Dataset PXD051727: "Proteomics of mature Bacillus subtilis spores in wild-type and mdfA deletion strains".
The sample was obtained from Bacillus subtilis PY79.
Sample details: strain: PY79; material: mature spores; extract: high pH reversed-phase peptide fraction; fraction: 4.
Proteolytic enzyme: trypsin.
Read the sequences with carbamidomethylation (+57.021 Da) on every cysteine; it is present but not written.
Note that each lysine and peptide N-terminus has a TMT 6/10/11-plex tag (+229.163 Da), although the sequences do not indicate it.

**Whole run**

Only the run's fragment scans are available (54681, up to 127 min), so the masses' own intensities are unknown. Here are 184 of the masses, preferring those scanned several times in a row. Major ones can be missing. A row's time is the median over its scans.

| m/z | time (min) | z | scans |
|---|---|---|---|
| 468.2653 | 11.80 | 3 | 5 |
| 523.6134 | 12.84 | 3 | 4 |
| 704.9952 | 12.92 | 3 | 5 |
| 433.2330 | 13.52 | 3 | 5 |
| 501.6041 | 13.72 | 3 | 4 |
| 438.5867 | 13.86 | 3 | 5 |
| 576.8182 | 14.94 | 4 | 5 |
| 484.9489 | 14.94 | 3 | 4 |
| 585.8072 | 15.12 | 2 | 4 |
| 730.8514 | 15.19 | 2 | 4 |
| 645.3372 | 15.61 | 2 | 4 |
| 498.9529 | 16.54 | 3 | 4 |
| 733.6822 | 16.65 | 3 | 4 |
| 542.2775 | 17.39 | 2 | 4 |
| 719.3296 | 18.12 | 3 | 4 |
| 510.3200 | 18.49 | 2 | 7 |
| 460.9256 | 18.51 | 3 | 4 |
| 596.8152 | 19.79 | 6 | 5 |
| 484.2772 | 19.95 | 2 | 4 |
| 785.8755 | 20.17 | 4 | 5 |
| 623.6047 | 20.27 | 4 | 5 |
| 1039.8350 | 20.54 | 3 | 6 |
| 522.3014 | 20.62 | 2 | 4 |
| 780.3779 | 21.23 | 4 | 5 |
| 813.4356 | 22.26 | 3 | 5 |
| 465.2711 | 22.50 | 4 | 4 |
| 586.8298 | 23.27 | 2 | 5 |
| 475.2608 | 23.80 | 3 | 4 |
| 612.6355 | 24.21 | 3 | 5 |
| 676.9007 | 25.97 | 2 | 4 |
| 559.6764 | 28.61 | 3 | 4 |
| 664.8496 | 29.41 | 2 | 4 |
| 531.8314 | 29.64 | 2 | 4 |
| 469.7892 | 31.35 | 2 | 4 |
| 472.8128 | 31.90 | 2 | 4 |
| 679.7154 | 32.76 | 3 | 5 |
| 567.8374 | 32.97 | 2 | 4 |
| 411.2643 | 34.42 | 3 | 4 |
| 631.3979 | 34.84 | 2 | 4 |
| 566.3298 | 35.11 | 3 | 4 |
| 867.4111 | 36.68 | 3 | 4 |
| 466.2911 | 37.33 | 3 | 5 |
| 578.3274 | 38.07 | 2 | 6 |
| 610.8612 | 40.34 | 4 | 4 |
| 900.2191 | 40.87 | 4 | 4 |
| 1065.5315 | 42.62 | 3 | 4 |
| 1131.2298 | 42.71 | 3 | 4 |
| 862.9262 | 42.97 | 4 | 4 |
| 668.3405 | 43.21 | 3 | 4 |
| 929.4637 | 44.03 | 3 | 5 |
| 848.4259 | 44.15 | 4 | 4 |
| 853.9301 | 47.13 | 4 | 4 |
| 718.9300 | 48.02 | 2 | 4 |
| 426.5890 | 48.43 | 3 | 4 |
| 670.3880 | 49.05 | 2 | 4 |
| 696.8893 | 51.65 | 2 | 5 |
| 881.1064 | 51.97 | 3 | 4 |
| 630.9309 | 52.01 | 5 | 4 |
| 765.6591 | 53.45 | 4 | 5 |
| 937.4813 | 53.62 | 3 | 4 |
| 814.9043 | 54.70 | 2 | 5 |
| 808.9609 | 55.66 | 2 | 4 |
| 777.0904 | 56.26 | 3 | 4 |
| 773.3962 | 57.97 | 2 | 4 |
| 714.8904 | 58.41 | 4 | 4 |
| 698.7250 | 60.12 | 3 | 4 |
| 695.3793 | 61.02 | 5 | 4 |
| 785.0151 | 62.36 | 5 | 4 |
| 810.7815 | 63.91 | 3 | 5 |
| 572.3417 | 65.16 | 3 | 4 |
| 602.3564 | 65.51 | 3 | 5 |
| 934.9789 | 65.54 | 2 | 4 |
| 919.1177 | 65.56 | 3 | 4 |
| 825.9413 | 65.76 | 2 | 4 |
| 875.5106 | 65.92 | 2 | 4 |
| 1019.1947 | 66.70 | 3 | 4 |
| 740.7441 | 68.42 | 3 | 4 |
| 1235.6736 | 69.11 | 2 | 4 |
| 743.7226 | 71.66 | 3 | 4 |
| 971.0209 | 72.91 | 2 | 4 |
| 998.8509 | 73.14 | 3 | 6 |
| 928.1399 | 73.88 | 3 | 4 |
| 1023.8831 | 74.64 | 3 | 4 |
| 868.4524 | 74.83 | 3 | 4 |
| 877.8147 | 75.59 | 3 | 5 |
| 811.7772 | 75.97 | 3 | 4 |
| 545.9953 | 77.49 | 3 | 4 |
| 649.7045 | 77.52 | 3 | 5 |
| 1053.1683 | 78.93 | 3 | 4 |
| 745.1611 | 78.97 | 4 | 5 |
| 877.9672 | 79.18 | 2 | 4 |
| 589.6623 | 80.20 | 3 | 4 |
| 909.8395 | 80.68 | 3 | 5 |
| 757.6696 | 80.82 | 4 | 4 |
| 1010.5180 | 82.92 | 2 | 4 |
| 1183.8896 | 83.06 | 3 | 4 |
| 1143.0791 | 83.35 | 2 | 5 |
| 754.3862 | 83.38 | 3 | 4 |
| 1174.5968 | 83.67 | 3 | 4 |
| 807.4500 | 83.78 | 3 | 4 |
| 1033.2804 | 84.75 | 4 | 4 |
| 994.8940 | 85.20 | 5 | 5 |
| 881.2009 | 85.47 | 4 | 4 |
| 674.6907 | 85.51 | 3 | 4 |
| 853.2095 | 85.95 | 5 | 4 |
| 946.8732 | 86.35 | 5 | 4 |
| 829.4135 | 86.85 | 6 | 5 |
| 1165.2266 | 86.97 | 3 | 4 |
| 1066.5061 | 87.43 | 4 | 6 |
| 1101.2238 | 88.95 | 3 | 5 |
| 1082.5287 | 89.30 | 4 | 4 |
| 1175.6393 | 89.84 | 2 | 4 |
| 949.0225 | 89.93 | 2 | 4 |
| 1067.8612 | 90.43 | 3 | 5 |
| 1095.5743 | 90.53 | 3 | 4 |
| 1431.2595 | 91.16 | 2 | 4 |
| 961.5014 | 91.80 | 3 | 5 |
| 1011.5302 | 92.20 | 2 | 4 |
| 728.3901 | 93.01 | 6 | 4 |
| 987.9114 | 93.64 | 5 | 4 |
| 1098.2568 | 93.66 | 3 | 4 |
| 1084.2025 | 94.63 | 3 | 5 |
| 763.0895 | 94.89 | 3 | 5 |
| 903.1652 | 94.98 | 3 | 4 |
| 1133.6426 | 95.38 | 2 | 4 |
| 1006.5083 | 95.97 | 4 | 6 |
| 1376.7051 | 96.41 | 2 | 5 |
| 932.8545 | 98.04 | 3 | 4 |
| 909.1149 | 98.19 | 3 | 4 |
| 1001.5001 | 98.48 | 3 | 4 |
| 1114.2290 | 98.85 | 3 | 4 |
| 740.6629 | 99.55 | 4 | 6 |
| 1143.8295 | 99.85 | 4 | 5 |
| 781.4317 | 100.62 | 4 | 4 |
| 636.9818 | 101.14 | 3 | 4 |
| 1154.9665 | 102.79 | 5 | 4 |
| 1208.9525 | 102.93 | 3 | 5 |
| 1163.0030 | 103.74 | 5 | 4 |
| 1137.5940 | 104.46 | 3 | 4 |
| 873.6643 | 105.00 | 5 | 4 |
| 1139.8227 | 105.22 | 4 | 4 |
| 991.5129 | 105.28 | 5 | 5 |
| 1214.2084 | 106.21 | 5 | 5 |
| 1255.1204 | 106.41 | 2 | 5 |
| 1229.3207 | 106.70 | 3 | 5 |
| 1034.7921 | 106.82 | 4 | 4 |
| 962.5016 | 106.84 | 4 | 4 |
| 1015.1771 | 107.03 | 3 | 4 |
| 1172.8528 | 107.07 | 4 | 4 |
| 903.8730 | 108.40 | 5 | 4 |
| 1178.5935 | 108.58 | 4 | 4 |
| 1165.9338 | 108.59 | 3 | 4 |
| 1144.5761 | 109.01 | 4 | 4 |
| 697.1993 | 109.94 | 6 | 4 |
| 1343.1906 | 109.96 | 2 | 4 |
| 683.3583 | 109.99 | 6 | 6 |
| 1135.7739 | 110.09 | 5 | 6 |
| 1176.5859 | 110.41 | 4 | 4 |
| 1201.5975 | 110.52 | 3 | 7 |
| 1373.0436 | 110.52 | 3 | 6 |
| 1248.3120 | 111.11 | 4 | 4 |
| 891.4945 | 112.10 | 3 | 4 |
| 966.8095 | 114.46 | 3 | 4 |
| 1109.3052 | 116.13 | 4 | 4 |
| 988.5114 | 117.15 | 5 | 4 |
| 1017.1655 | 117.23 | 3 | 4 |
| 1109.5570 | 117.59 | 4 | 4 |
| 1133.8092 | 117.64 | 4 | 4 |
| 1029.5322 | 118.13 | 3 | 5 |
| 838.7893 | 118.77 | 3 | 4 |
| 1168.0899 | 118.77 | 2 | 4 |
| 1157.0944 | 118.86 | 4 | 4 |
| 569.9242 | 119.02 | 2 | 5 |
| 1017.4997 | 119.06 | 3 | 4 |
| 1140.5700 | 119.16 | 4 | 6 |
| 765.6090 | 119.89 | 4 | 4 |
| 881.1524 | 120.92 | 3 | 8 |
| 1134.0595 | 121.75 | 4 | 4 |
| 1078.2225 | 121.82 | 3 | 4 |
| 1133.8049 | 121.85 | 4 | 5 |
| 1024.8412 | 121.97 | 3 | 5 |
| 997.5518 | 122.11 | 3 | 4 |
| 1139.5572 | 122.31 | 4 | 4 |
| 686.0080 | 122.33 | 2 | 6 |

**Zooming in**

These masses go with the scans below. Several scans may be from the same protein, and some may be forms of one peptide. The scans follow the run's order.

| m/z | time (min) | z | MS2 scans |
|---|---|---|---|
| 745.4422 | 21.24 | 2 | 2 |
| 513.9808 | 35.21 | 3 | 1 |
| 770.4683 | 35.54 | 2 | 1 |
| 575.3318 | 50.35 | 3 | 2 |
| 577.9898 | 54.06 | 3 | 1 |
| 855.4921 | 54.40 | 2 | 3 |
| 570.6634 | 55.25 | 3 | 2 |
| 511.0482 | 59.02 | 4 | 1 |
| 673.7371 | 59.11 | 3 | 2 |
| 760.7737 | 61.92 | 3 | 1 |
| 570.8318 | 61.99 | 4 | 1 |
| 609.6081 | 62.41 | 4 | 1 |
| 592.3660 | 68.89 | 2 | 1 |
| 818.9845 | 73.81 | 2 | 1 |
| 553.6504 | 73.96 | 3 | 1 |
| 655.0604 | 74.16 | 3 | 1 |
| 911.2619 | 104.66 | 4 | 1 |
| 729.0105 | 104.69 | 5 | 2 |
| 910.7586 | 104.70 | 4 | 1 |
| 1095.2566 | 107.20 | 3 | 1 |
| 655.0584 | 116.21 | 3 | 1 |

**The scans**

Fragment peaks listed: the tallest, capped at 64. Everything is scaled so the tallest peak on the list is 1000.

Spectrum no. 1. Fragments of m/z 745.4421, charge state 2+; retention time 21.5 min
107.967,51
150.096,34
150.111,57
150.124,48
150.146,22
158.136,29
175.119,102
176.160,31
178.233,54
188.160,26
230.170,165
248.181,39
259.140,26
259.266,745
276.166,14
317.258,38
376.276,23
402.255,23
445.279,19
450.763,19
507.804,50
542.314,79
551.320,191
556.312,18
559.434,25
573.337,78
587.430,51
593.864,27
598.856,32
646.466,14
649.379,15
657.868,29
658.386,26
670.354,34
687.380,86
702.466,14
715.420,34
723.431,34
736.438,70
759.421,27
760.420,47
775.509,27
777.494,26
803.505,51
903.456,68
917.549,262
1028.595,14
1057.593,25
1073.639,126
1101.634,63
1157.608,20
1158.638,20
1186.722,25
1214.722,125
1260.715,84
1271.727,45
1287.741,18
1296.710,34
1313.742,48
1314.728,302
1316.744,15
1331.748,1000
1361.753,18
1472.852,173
Interpretation: KSENPSITR
Confidence: 99%
Annotated peaks: 917.549 is b4, 551.320 is b6²⁺, 230.170 is cleaved tag, 1073.639 is a6, 1214.722 is b7, 175.119 is y1, 687.380 is y6, 542.314 is b6-H2O²⁺, 573.337 is y5, 736.438 is precursor-H2O²⁺, 903.456 is y8, 1101.634 is b6, 803.505 is b3, 587.430 is b1, 507.804 is b5²⁺, 670.354 is y6-NH3, 598.856 is b7-H2O²⁺, 775.509 is a3, 259.140 is y2-NH3, 658.386 is b8²⁺, 559.434 is a1, 1186.722 is a7, 450.763 is b4-NH3²⁺, 556.312 is y5-NH3, 649.379 is b8-H2O²⁺, 646.466 is a2, 276.166 is y2

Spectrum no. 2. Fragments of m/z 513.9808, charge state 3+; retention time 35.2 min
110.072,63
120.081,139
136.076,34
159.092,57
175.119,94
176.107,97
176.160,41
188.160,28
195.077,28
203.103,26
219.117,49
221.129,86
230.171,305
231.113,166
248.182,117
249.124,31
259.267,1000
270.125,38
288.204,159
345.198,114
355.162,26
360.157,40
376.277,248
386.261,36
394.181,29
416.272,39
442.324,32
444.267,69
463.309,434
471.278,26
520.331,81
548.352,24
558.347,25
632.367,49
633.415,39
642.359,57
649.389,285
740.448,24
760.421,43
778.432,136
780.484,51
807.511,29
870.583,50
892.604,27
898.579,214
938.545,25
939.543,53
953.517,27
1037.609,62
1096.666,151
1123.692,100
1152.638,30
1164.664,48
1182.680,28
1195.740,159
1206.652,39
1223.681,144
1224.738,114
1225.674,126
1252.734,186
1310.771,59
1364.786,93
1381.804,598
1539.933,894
Interpretation: DVPKPQEIR
Confidence: 98%
Annotated peaks: 1539.933 is precursor, 230.171 is cleaved tag, 898.579 is b4, 1252.734 is b7, 1195.740 is y8, 288.204 is y2, 1096.666 is y7, 345.198 is b1, 1224.738 is a7, 1123.692 is b6, 175.119 is y1, 444.267 is b2, 642.359 is y5, 870.583 is a4, 416.272 is a2

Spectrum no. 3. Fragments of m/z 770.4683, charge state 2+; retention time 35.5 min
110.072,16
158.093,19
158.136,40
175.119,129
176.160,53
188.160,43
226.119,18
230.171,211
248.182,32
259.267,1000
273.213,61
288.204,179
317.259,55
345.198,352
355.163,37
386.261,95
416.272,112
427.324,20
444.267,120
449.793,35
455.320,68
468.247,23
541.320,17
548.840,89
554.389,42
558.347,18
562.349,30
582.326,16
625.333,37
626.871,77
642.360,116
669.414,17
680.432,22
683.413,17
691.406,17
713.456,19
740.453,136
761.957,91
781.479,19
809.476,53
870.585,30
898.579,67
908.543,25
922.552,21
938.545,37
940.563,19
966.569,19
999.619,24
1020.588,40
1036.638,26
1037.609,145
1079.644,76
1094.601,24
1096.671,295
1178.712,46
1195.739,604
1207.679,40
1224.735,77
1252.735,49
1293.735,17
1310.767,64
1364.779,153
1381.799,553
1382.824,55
The same neutral mass as scan 2, in a different charge state and at about the same time. The peaks in common include that scan's b2, b4, b7, y1, y2, y5, y7 and y8.
Interpretation: DVPKPQEIR
Confidence: 99%
Annotated peaks: 1195.739 is y8, 345.198 is b1, 1096.671 is y7, 230.171 is cleaved tag, 288.204 is y2, 175.119 is y1, 444.267 is b2, 642.360 is y5, 416.272 is a2, 761.957 is precursor-NH3²⁺, 548.840 is y7²⁺, 1224.735 is a7, 626.871 is b7²⁺, 1079.644 is y7-NH3, 455.320 is internal PK, 898.579 is b4, 809.476 is internal PKPQE, 1252.735 is b7, 1178.712 is y8-NH3, 554.389 is internal VPK, 355.163 is internal PQE, 625.333 is y5-NH3, 449.793 is b4²⁺, 562.349 is b6²⁺, 870.585 is a4, 999.619 is y6, 468.247 is internal PQEI, 680.432 is internal PKPQ, 427.324 is internal PK-CO, 158.093 is y1-NH3, 226.119 is internal PQ, 541.320 is b3, 683.413 is b8²⁺

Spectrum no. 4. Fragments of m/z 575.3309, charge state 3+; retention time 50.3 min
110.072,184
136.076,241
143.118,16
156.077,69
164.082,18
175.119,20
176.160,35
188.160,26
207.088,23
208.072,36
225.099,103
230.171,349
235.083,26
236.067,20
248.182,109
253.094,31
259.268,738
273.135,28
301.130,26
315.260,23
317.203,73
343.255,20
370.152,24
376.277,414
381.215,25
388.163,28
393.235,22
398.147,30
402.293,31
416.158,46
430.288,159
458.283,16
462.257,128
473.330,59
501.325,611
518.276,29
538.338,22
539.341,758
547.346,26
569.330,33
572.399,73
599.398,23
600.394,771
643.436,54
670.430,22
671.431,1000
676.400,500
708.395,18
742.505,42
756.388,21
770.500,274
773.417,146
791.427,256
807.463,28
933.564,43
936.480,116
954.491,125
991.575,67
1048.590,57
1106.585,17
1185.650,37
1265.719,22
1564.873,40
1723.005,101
Interpretation: SLAVAVYN[Deamidated]HYK
Confidence: 99%
Annotated peaks: 671.431 is b5, 600.394 is b4, 539.341 is y2, 501.325 is b3, 676.400 is y3, 376.277 is y1, 230.171 is cleaved tag, 770.500 is b6, 791.427 is y4, 136.076 is imm. Y, 110.072 is imm. H, 430.288 is b2, 773.417 is y4-H2O, 954.491 is y5, 225.099 is internal N[Deamidated]H-CO, 572.399 is a4, 317.203 is b1, 473.330 is a3, 1048.590 is b8, 643.436 is a5, 416.158 is internal YN[Deamidated]H, 933.564 is b7, 742.505 is a6, 1185.650 is b9, 569.330 is precursor-H2O³⁺, 402.293 is a2, 253.094 is internal N[Deamidated]H, 273.135 is internal HY-CO, 301.130 is internal HY

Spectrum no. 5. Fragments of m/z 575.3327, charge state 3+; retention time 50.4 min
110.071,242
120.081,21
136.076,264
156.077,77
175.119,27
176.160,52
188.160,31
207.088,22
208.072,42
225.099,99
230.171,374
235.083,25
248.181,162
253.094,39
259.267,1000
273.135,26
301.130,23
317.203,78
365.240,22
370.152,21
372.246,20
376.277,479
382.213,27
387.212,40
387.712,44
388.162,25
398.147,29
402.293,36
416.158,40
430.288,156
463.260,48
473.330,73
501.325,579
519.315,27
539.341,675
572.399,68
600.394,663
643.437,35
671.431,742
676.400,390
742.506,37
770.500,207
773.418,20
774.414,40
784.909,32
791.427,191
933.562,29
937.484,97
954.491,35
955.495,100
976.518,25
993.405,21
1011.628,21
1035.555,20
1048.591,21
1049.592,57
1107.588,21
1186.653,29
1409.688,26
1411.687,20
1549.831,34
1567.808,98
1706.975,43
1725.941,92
The same precursor as scan 4 and at about the same time. Shared peaks include that scan's b6, b7, b8, y1, y2, y3, y4 and y5.
Interpretation: SLAVAVYN[Deamidated]HYK
Confidence: 99%
Annotated peaks: 671.431 is b5, 539.341 is y2, 600.394 is b4, 501.325 is b3, 376.277 is y1, 676.400 is y3, 230.171 is cleaved tag, 136.076 is imm. Y, 110.071 is imm. H, 770.500 is b6, 791.427 is y4, 430.288 is b2, 225.099 is internal N[Deamidated]H-CO, 317.203 is b1, 473.330 is a3, 572.399 is a4, 416.158 is internal YN[Deamidated]H, 253.094 is internal N[Deamidated]H, 742.506 is a6, 402.293 is a2, 954.491 is y5, 643.437 is a5, 933.562 is b7, 273.135 is internal HY-CO, 301.130 is internal HY, 1048.591 is b8, 773.418 is y4-H2O

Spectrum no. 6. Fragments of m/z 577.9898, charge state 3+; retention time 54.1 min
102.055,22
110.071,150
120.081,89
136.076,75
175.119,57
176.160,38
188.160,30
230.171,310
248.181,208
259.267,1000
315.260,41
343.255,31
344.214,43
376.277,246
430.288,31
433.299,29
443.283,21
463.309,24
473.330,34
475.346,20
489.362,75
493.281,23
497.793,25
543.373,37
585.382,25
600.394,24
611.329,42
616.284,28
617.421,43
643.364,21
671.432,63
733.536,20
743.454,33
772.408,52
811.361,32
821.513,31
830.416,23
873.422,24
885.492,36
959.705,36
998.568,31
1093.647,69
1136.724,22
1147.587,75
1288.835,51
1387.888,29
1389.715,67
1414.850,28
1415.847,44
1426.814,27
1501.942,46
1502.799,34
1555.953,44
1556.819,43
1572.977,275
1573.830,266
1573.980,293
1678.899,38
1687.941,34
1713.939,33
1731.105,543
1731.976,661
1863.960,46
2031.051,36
Interpretation: no reliable match

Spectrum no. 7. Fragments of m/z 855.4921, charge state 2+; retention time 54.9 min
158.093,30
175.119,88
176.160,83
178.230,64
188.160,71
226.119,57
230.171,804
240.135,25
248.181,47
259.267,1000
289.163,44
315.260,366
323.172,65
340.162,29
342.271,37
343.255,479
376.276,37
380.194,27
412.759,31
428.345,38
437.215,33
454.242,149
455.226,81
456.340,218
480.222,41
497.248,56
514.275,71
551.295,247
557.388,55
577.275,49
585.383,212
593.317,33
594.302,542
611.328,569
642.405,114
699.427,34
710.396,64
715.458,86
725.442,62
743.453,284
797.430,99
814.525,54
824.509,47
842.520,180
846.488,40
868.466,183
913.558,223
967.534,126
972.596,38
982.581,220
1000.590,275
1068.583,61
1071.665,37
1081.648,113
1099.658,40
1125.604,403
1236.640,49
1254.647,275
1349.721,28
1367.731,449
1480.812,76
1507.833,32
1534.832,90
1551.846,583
Interpretation: ILEGTVASVPPQGGR
Confidence: 99%
Annotated peaks: 230.171 is cleaved tag, 611.328 is y6, 594.302 is y6-NH3, 343.255 is b1, 1367.731 is y14, 1125.604 is y12, 315.260 is a1, 743.453 is b5, 1000.590 is b8, 1254.647 is y13, 913.558 is b7, 982.581 is b8-H2O, 456.340 is b2, 585.383 is b3, 868.466 is y9, 842.520 is b6, 967.534 is y10, 642.405 is b4, 1081.648 is b9-H2O, 797.430 is y8, 175.119 is y1, 715.458 is a5, 514.275 is y5, 323.172 is internal PPQ, 710.396 is y7, 725.442 is b5-H2O, 1068.583 is y11, 226.119 is internal PQ, 497.248 is y5-NH3, 557.388 is a3, 814.525 is a6, 1236.640 is y13-H2O, 824.509 is b6-H2O, 289.163 is y3, 846.488 is precursor-H2O²⁺, 1099.658 is b9, 428.345 is a2, 972.596 is a8, 1071.665 is a9, 437.215 is internal PPQGG, 158.093 is y1-NH3, 340.162 is internal PQGG, 1349.721 is y14-H2O, 380.194 is internal PPQG

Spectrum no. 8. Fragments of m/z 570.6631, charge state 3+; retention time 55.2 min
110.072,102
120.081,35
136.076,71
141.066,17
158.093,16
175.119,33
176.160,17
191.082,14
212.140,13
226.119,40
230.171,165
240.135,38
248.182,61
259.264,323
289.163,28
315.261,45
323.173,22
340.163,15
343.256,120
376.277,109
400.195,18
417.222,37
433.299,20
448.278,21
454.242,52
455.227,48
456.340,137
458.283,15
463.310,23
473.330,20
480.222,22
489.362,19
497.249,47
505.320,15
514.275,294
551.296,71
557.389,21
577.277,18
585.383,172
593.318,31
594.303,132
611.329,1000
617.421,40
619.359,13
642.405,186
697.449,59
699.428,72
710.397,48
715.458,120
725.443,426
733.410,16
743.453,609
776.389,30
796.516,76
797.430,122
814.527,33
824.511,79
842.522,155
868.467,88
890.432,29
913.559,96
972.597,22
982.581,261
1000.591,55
Same neutral mass as scan 7, in a different charge state and at about the same time. The peaks in common include that scan's b8, y1, y3, y5, y6, y7, y8 and y9.
Interpretation: ILEGTVASVPPQGGR
Confidence: 99%
Annotated peaks: 611.329 is y6, 743.453 is b5, 725.443 is b5-H2O, 514.275 is y5, 982.581 is b8-H2O, 642.405 is b4, 585.383 is b3, 230.171 is cleaved tag, 842.522 is b6, 456.340 is b2, 594.303 is y6-NH3, 797.430 is y8, 343.256 is b1, 715.458 is a5, 913.559 is b7, 868.467 is y9, 824.511 is b6-H2O, 1000.591 is b8, 710.397 is y7, 497.249 is y5-NH3, 315.261 is a1, 226.119 is internal PQ, 417.222 is y4, 814.527 is a6, 175.119 is y1, 289.163 is y3, 972.597 is a8, 323.173 is internal PPQ, 557.389 is a3, 400.195 is y4-NH3, 158.093 is y1-NH3, 340.163 is internal PQGG

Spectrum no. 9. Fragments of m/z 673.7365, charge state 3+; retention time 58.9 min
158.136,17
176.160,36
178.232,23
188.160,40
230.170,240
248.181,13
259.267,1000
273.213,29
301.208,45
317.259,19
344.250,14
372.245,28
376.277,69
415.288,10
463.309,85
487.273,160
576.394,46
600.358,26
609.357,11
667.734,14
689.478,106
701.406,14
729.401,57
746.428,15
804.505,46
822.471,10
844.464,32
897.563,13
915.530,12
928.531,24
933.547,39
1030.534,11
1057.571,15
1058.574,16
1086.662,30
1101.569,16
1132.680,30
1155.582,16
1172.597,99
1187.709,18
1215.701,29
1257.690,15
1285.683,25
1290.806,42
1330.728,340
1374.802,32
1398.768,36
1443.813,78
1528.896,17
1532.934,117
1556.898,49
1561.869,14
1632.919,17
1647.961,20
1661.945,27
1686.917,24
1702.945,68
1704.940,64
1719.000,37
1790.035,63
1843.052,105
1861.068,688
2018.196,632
Interpretation: AADLEKEDLLSK
Confidence: 99%
Annotated peaks: 1330.728 is b8, 230.170 is cleaved tag, 487.273 is b3, 1532.934 is y9, 689.478 is y4, 463.309 is y2, 1443.813 is b9, 376.277 is y1, 729.401 is b5, 1556.898 is b10, 804.505 is y5, 576.394 is y3, 301.208 is b1, 1290.806 is y7, 933.547 is y6, 1719.000 is y11, 1086.662 is b6, 273.213 is a1, 1215.701 is b7, 372.245 is b2, 600.358 is b4, 1647.961 is y10, 1187.709 is a7, 1528.896 is a10, 701.406 is a5, 344.250 is a2, 667.734 is precursor-H2O³⁺, 915.530 is y6-H2O, 822.471 is b11²⁺

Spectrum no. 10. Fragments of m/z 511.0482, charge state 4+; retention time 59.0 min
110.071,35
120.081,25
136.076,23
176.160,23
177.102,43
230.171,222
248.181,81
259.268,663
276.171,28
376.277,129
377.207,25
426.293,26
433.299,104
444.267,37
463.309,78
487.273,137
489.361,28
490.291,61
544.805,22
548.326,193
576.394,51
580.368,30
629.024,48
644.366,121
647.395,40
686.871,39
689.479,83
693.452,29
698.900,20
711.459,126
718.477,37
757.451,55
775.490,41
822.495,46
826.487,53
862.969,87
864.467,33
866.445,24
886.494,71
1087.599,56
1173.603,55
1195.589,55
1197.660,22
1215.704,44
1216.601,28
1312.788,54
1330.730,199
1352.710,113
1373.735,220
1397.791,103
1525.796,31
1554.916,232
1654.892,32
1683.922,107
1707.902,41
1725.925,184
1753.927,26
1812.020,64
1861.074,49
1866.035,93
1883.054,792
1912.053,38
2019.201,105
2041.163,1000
Interpretation: AADLEKEDLLSK and a sodium ion in place of a proton (+21.982 Da), position not fixed by the fragments
Confidence: 40%
Annotated peaks: 1554.916 is y9, 230.171 is cleaved tag, 487.273 is b3, 376.277 is y1, 1352.710 is b8, 689.479 is y4, 463.309 is y2, 1312.788 is y7, 826.487 is y5, 576.394 is y3, 1215.704 is b7

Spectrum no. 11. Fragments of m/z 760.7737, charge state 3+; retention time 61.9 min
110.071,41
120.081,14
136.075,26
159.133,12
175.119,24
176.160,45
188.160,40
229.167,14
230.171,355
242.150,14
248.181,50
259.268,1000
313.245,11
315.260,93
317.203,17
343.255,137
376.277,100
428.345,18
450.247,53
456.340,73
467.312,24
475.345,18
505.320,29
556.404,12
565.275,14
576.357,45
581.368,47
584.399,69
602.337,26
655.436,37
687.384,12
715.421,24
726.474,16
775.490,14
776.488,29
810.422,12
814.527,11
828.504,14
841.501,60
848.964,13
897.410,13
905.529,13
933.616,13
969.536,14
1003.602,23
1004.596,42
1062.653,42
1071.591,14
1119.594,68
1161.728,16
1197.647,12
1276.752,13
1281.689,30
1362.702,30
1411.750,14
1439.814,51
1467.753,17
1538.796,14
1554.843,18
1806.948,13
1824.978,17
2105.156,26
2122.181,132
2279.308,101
Interpretation: LIQAADYDVEKAEK
Confidence: 99%
Annotated peaks: 230.171 is cleaved tag, 343.255 is b1, 376.277 is y1, 315.260 is a1, 456.340 is b2, 584.399 is b3, 1119.594 is b8, 841.501 is b6, 1439.814 is y8, 581.368 is y6²⁺, 576.357 is y3, 1062.653 is y5, 655.436 is b4, 505.320 is y2, 136.075 is imm. Y, 467.312 is y4²⁺, 428.345 is a2, 1554.843 is y9, 1824.978 is y12, 726.474 is b5, 1161.728 is y6, 969.536 is y13²⁺, 1276.752 is y7, 933.616 is y4, 848.964 is y11²⁺, 556.404 is a3

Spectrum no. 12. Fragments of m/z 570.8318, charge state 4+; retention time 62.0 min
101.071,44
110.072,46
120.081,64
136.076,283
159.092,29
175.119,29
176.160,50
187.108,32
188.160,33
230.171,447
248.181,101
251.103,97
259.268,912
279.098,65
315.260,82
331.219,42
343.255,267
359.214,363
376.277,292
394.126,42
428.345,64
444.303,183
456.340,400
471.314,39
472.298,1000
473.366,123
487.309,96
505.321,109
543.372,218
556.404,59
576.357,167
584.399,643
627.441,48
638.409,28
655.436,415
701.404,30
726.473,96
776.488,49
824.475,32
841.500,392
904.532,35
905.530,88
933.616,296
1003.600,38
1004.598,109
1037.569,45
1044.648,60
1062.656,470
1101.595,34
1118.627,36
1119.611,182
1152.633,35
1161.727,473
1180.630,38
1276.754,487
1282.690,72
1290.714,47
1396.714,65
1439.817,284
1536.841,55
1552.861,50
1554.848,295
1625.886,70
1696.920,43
Same neutral mass as scan 11, at another charge and at about the same time. The peaks in common include scan 11's y2, y3, y4, y5, y6, y7, y8 and y9.
Interpretation: LIQAADYDVEKAEK
Confidence: 99%
Annotated peaks: 584.399 is b3, 1276.754 is y7, 1161.727 is y6, 1062.656 is y5, 230.171 is cleaved tag, 655.436 is b4, 456.340 is b2, 841.500 is b6, 933.616 is y4, 1554.848 is y9, 376.277 is y1, 1439.817 is y8, 136.076 is imm. Y, 343.255 is b1, 576.357 is y3, 505.321 is y2, 251.103 is internal DY-CO, 487.309 is y2-H2O, 726.473 is b5, 315.260 is a1, 1625.886 is y10, 279.098 is internal DY, 428.345 is a2, 1044.648 is y5-H2O, 556.404 is a3, 1536.841 is y9-H2O, 627.441 is a4, 101.071 is imm. Q, 1696.920 is y11, 394.126 is internal DYD, 824.475 is b6-NH3, 701.404 is internal DVEK, 638.409 is b4-NH3

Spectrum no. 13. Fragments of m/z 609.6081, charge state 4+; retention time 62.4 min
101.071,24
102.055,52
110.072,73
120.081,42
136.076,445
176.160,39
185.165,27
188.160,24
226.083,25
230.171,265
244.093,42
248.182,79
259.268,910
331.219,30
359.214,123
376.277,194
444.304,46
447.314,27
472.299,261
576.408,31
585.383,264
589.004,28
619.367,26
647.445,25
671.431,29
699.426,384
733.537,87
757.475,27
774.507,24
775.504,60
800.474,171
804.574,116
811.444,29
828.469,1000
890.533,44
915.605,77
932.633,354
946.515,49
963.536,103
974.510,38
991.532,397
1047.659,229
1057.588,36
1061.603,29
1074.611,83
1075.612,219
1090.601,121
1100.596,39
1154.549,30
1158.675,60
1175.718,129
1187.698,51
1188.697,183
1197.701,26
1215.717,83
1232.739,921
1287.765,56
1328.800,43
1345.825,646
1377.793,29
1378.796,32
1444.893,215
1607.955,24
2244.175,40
Interpretation: EILNEYVIGQDQAKK
Confidence: 99%
Annotated peaks: 828.469 is b5, 1232.739 is y7, 1345.825 is y8, 136.076 is imm. Y, 991.532 is b6, 699.426 is b4, 932.633 is y4, 230.171 is cleaved tag, 585.383 is b3, 472.299 is b2, 1047.659 is y5, 1444.893 is y9, 376.277 is y1, 800.474 is a5, 1175.718 is y6, 359.214 is b1, 1090.601 is b7, 804.574 is y3, 963.536 is a6, 733.537 is y2, 1215.717 is y7-NH3, 915.605 is y4-NH3, 102.055 is imm. E, 444.304 is a2, 1328.800 is y8-NH3, 244.093 is internal NE, 974.510 is b6-NH3, 331.219 is a1, 671.431 is a4, 811.444 is b5-NH3, 226.083 is internal NE-H2O, 1607.955 is y10, 101.071 is imm. Q

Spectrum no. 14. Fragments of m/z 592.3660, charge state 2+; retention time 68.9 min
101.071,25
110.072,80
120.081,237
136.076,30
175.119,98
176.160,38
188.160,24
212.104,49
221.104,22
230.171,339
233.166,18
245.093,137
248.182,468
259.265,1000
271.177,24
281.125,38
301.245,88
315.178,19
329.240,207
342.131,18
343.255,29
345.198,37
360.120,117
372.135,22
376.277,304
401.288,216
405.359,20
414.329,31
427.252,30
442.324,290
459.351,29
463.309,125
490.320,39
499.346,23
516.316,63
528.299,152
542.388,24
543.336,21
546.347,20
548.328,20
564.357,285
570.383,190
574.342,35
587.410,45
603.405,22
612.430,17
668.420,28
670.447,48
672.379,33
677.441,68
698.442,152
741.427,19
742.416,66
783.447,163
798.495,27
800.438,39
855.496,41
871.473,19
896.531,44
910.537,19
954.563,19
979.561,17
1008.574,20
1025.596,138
Interpretation: VLPEDLLR
Confidence: 99%
Annotated peaks: 230.171 is cleaved tag, 442.324 is b2, 401.288 is y3, 329.240 is b1, 783.447 is b5, 175.119 is y1, 301.245 is a1, 742.416 is y6, 516.316 is y4, 896.531 is b6, 855.496 is y7, 414.329 is a2, 668.420 is b4, 271.177 is y2-NH3, 342.131 is internal PED

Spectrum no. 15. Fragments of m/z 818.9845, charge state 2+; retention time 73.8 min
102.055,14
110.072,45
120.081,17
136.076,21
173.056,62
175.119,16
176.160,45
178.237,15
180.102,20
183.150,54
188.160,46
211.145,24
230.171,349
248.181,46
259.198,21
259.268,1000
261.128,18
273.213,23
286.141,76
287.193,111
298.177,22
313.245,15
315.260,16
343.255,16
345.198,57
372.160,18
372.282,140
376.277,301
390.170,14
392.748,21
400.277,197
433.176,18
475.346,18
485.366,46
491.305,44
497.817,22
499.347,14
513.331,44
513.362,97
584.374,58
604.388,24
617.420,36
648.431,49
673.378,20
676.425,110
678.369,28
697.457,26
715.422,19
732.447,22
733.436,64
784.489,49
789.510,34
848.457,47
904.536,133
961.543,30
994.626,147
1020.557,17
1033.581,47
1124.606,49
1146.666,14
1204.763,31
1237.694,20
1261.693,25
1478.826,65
Interpretation: GIIYIDEIDK
Confidence: 99%
Annotated peaks: 230.171 is cleaved tag, 376.277 is y1, 400.277 is b2, 372.282 is a2, 904.536 is b6, 287.193 is b1, 676.425 is b4, 513.362 is b3, 733.436 is y4, 648.431 is a4, 1124.606 is y7, 848.457 is y5, 1033.581 is b7, 485.366 is a3, 491.305 is y2, 789.510 is b5, 961.543 is y6, 1261.693 is b9, 604.388 is y3, 136.076 is imm. Y, 259.198 is a1, 1237.694 is y8, 715.422 is y4-H2O, 102.055 is imm. E, 1146.666 is b8

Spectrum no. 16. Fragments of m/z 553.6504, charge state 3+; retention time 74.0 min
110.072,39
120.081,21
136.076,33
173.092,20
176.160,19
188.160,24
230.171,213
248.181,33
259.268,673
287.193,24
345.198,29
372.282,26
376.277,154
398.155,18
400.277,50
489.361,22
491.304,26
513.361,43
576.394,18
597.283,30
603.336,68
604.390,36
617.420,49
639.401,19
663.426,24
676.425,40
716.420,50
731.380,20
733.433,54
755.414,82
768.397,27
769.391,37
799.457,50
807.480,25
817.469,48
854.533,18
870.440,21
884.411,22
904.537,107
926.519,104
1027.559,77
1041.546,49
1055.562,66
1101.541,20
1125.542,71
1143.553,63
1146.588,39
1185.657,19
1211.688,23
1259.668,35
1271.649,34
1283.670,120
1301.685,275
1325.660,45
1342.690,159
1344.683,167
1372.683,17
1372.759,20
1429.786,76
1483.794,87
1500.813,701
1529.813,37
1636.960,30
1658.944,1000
Against scan 15, the neutral mass is about 21.97 Da heavier. Shared peaks include that scan's b1, b2, b3, b4, b6, y1, y2 and y3. Moved by the same mass: that scan's b7 to 1055.562, b9 to 1283.670, y4 to 755.414, y5 to 870.440, y7 to 1146.588.
Interpretation: GIIYIDEIDK with a sodium ion in place of a proton (+21.982 Da); the site is not settled
Confidence: 90%
Annotated peaks: 1658.944 is precursor, 230.171 is cleaved tag, 376.277 is y1, 1283.670 is b9, 904.537 is b6, 755.414 is y4, 1055.562 is b7, 400.277 is b2, 513.361 is b3, 676.425 is b4, 1146.588 is y7, 604.390 is y3, 1259.668 is y8, 136.076 is imm. Y, 491.304 is y2, 372.282 is a2, 287.193 is b1, 870.440 is y5, 1372.759 is y9

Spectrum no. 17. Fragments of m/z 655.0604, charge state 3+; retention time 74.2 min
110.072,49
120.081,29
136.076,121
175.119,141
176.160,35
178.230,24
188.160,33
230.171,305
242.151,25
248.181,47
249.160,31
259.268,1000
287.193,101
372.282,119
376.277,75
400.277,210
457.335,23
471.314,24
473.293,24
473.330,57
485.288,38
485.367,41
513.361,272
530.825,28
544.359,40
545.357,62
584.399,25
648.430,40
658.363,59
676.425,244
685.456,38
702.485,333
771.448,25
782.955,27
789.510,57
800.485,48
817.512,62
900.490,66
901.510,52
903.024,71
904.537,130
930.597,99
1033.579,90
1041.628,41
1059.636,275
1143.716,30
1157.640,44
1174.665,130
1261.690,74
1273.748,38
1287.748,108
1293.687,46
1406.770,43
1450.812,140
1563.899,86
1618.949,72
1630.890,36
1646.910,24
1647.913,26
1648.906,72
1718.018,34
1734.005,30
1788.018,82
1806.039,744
Relative to scan 15, the neutral mass is about 326.20 Da heavier. Recurring here: scan 15's b1, b2, b3, b4, b5, b6, b7 and b9. Moved by the same mass: that scan's y1 to 702.485 (y4 here), y2 to 817.512 (y5 here), y3 to 930.597 (y6 here), y4 to 1059.636 (y7 here), y5 to 1174.665 (y8 here).
Interpretation: GIIYIDEIDKVAR
Confidence: 99%
Annotated peaks: 702.485 is y4, 230.171 is cleaved tag, 1059.636 is y7, 513.361 is b3, 676.425 is b4, 400.277 is b2, 175.119 is y1, 1450.812 is y10, 1174.665 is y8, 904.537 is b6, 136.076 is imm. Y, 372.282 is a2, 1287.748 is y9, 287.193 is b1, 930.597 is y6, 1033.579 is b7, 1563.899 is y11, 1261.690 is b9, 1618.949 is b10, 817.512 is y5, 789.510 is b5, 800.485 is y5-NH3, 1157.640 is y8-NH3, 1041.628 is y7-H2O, 485.367 is a3, 648.430 is a4, 685.456 is y4-NH3, 1718.018 is b11, 473.293 is internal DK, 457.335 is internal KV

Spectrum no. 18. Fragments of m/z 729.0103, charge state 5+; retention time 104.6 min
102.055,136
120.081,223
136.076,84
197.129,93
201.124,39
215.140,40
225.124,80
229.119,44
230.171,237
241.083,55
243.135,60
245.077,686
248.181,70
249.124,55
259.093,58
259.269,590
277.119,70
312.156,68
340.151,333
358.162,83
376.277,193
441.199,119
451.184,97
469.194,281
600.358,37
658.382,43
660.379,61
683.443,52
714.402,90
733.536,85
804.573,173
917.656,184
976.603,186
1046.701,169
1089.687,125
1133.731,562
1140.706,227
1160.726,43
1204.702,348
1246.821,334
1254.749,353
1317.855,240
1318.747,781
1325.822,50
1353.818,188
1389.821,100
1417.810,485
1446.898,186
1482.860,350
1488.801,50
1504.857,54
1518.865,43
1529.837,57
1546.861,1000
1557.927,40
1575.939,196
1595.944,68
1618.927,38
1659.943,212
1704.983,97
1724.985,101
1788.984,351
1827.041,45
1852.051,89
Interpretation: KM[Oxidation]LELDNVELEFEEEALSEIAKK via the M+1 peak
Confidence: 99%
Annotated peaks: 1546.861 is b9, 1318.747 is b7, 1133.731 is y6, 1417.810 is b8, 1254.749 is b7-CH4SO, 1788.984 is b11, 1482.860 is b9-CH4SO, 1204.702 is b6, 1246.821 is y7, 340.151 is internal ELD-H2O, 1317.855 is y8, 230.171 is cleaved tag, 1140.706 is b6-CH4SO, 120.081 is imm. F, 1659.943 is b10, 1575.939 is y10, 376.277 is y1, 1353.818 is b8-CH4SO, 1446.898 is y9, 917.656 is y4, 804.573 is y3, 1046.701 is y5, 102.055 is imm. E, 1724.985 is b11-CH4SO, 1389.821 is a8, 1704.983 is y11, 1852.051 is y12, 733.536 is y2, 358.162 is internal ELD, 225.124 is internal LE-H2O, 277.119 is internal EF, 1595.944 is b10-CH4SO, 243.135 is internal LE, 259.093 is internal EE, 1529.837 is b9-NH3, 241.083 is internal EE-H2O, 249.124 is internal EF-CO, 229.119 is internal LD, 1518.865 is a9, 215.140 is internal LE-CO, 1557.927 is y10-H2O, 201.124 is internal LS

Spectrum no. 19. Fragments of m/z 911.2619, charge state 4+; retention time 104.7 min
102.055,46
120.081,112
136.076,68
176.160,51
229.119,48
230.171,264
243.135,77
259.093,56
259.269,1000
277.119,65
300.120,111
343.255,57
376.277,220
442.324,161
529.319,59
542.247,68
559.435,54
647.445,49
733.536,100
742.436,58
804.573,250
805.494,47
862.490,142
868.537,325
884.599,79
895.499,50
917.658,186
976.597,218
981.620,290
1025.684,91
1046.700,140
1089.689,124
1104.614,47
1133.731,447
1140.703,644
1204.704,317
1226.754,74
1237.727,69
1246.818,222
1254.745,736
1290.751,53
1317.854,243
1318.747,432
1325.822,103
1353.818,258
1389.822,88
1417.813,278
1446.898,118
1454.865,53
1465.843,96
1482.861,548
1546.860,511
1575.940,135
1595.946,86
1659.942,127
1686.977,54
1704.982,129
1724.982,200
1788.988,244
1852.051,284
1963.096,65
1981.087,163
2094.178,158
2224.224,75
Interpretation: KM[Oxidation]LELDNVELEFEEEALSEIAKK via the M+2 peak
Confidence: 99%
Annotated peaks: 1254.745 is b7-CH4SO, 1140.703 is b6-CH4SO, 1482.861 is b9-CH4SO, 1546.860 is b9, 1133.731 is y6, 1318.747 is b7, 1204.704 is b6, 1852.051 is y12, 1417.813 is b8, 230.171 is cleaved tag, 1353.818 is b8-CH4SO, 804.573 is y3, 1788.988 is b11, 1317.854 is y8, 1246.818 is y7, 376.277 is y1, 976.597 is b4, 1724.982 is b11-CH4SO, 917.658 is y4, 1981.087 is y13, 2094.178 is y14, 1046.700 is y5, 1575.940 is y10, 1704.982 is y11, 1659.942 is b10, 1446.898 is y9, 120.081 is imm. F, 733.536 is y2, 1025.684 is b5-CH4SO, 1389.822 is a8, 1595.946 is b10-CH4SO, 243.135 is internal LE, 1963.096 is y13-H2O, 277.119 is internal EF, 259.093 is internal EE, 559.435 is a1, 1686.977 is y11-H2O, 1290.751 is a7, 229.119 is internal LD, 102.055 is imm. E

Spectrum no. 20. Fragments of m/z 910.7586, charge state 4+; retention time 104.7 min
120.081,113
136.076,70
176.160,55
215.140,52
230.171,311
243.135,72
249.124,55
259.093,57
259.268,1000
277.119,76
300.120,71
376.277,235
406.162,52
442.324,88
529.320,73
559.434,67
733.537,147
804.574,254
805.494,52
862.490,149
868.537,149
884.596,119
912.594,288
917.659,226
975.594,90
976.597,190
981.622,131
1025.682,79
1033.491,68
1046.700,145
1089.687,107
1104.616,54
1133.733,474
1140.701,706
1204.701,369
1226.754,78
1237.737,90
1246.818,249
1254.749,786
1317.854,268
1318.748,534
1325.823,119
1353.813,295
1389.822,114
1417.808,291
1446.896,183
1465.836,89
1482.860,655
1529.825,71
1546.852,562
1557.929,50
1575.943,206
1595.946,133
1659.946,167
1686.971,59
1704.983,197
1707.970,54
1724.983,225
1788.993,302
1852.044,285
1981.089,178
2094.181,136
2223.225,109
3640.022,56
Interpretation: KM[Oxidation]LELDNVELEFEEEALSEIAKK
Confidence: 99%
Annotated peaks: 1254.749 is b7-CH4SO, 1140.701 is b6-CH4SO, 1482.860 is b9-CH4SO, 1546.852 is b9, 1318.748 is b7, 1133.733 is y6, 1204.701 is b6, 230.171 is cleaved tag, 1788.993 is b11, 1353.813 is b8-CH4SO, 1417.808 is b8, 912.594 is b4-CH4SO, 1852.044 is y12, 1317.854 is y8, 804.574 is y3, 1246.818 is y7, 376.277 is y1, 917.659 is y4, 1724.983 is b11-CH4SO, 1575.943 is y10, 1704.983 is y11, 976.597 is b4, 1446.896 is y9, 1981.089 is y13, 1659.946 is b10, 733.537 is y2, 1046.700 is y5, 2094.181 is y14, 1595.946 is b10-CH4SO, 1389.822 is a8, 120.081 is imm. F, 2223.225 is y15, 1089.687 is b5, 1025.682 is b5-CH4SO, 277.119 is internal EF, 243.135 is internal LE, 1529.825 is b9-NH3, 559.434 is a1, 1686.971 is y11-H2O, 259.093 is internal EE, 3640.022 is precursor, 249.124 is internal EF-CO, 406.162 is internal EFE, 215.140 is internal LE-CO, 1557.929 is y10-H2O

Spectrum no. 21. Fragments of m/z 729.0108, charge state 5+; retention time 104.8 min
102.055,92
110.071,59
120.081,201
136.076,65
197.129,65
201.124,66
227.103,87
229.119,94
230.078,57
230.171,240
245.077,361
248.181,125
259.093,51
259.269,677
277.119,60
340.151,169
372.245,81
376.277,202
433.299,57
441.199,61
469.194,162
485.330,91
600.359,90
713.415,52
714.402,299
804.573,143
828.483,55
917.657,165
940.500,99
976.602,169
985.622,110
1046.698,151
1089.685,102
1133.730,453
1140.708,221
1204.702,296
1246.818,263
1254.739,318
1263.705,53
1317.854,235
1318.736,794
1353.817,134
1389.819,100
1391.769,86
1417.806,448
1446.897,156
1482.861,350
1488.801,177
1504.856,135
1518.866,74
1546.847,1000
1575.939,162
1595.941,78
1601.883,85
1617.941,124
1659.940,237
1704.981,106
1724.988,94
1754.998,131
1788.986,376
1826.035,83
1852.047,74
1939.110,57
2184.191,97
Interpretation: KM[Oxidation]LELDNVELEFEEEALSEIAKK via the M+1 peak
Confidence: 99%
Annotated peaks: 1546.847 is b9, 1318.736 is b7, 1133.730 is y6, 1417.806 is b8, 1788.986 is b11, 1482.861 is b9-CH4SO, 1204.702 is b6, 1246.818 is y7, 230.171 is cleaved tag, 1659.940 is b10, 1317.854 is y8, 1140.708 is b6-CH4SO, 376.277 is y1, 120.081 is imm. F, 917.657 is y4, 1575.939 is y10, 1446.897 is y9, 1046.698 is y5, 804.573 is y3, 1353.817 is b8-CH4SO, 1704.981 is y11, 1089.685 is b5, 1389.819 is a8, 1724.988 is b11-CH4SO, 229.119 is internal LD, 102.055 is imm. E, 1595.941 is b10-CH4SO, 1852.047 is y12, 1518.866 is a9, 201.124 is internal LS, 277.119 is internal EF, 230.078 is internal DN, 259.093 is internal EE

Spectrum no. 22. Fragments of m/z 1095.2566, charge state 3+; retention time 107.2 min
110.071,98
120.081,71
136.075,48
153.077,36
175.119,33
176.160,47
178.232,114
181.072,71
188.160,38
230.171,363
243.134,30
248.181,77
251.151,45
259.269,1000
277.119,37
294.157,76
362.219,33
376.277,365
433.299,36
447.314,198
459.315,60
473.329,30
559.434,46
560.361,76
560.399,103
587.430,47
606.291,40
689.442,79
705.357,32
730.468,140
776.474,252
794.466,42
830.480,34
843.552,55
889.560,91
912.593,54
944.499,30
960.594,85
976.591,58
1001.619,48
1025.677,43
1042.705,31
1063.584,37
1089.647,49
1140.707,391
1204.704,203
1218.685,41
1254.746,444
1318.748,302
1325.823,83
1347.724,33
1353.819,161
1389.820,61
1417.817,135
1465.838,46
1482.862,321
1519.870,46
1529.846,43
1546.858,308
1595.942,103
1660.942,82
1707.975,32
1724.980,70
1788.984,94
Interpretation: KM[Oxidation]LELDNVELEFEEEALSEIAK via the M+1 peak
Confidence: 99%
Annotated peaks: 1254.746 is b7-CH4SO, 1140.707 is b6-CH4SO, 376.277 is y1, 230.171 is cleaved tag, 1482.862 is b9-CH4SO, 1546.858 is b9, 1318.748 is b7, 776.474 is y5, 1204.704 is b6, 447.314 is y2, 1353.819 is b8-CH4SO, 1417.817 is b8, 560.399 is y3, 1595.942 is b10-CH4SO, 1788.984 is b11, 889.560 is y6, 960.594 is y7, 689.442 is y4, 120.081 is imm. F, 1724.980 is b11-CH4SO, 1389.820 is a8, 976.591 is b4, 912.593 is b4-CH4SO, 1089.647 is y8, 587.430 is b1, 559.434 is a1, 1529.846 is b9-NH3, 1025.677 is b5-CH4SO, 1218.685 is y9, 830.480 is b10²⁺, 1347.724 is y10

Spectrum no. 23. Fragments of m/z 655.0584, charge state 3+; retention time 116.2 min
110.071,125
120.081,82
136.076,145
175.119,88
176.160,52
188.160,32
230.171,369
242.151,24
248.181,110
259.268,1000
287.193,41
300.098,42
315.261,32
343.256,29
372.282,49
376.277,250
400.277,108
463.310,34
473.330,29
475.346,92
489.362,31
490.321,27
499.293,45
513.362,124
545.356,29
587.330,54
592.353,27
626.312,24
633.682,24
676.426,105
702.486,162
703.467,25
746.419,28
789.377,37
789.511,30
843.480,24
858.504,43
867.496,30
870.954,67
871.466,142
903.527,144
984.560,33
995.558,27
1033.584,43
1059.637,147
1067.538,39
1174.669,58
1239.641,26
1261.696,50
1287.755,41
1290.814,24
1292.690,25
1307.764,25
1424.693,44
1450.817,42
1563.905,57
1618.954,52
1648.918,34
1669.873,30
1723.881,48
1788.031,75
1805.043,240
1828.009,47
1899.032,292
The same precursor as scan 17, but 42 min later. The peaks in common include that scan's b10, y1, y4, y7, y8, y9, y10 and y11.
Interpretation: GIIYIDEIDKVAR
Confidence: 99%
Annotated peaks: 230.171 is cleaved tag, 702.486 is y4, 1059.637 is y7, 136.076 is imm. Y, 513.362 is b3, 400.277 is b2, 676.426 is b4, 175.119 is y1, 1174.669 is y8, 1563.905 is y11, 1618.954 is b10, 1261.696 is b9, 372.282 is a2, 1033.584 is b7, 1450.817 is y10, 287.193 is b1, 1287.755 is y9, 789.511 is b5

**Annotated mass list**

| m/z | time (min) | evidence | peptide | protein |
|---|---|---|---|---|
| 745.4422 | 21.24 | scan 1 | KSENPSITR | clpX |
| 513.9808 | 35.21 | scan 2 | DVPKPQEIR | clpX |
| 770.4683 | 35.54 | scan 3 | DVPKPQEIR | clpX |
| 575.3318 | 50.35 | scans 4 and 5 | SLAVAVYN[Deamidated]HYK | clpX |
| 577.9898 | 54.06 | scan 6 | unknown | - |
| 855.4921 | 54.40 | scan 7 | ILEGTVASVPPQGGR | clpX |
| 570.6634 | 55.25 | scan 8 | ILEGTVASVPPQGGR | clpX |
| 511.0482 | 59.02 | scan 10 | AADLEKEDLLSK with a sodium ion in place of a proton (+21.982 Da) (unlocalised) (only a guess) | clpX, if the peptide is right |
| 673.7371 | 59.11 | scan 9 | AADLEKEDLLSK | clpX |
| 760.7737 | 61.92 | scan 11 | LIQAADYDVEKAEK | clpX |
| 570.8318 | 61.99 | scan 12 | LIQAADYDVEKAEK | clpX |
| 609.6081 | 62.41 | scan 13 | EILNEYVIGQDQAKK | clpX |
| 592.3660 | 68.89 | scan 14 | VLPEDLLR | clpX |
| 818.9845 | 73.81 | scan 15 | GIIYIDEIDK | clpX |
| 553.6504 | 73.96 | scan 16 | GIIYIDEIDK and a sodium ion in place of a proton (+21.982 Da), position not fixed by the fragments | clpX |
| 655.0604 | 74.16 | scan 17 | GIIYIDEIDKVAR | clpX |
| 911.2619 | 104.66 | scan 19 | KM[Oxidation]LELDNVELEFEEEALSEIAKK via the M+2 peak | clpX |
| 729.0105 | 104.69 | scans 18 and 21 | KM[Oxidation]LELDNVELEFEEEALSEIAKK via the M+1 peak | clpX |
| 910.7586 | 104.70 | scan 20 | KM[Oxidation]LELDNVELEFEEEALSEIAKK | clpX |
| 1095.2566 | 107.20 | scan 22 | KM[Oxidation]LELDNVELEFEEEALSEIAK via the M+1 peak | clpX |
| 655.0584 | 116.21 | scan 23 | GIIYIDEIDKVAR | clpX |

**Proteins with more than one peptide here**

- Scans 1, 2, 3, 4, 5, 7, 8, 9, 11, 12, 13, 14, 15, 16, 17, 18, 19, 20, 21, 22 and 23: 12 peptides of ATP-dependent Clp protease ATP-binding subunit ClpX (clpX, P50866). These scans cover residues 60-94, 162-197, 211-225, 272-291 and 333-355 of its 420 residues. Scan 10 may belong here too.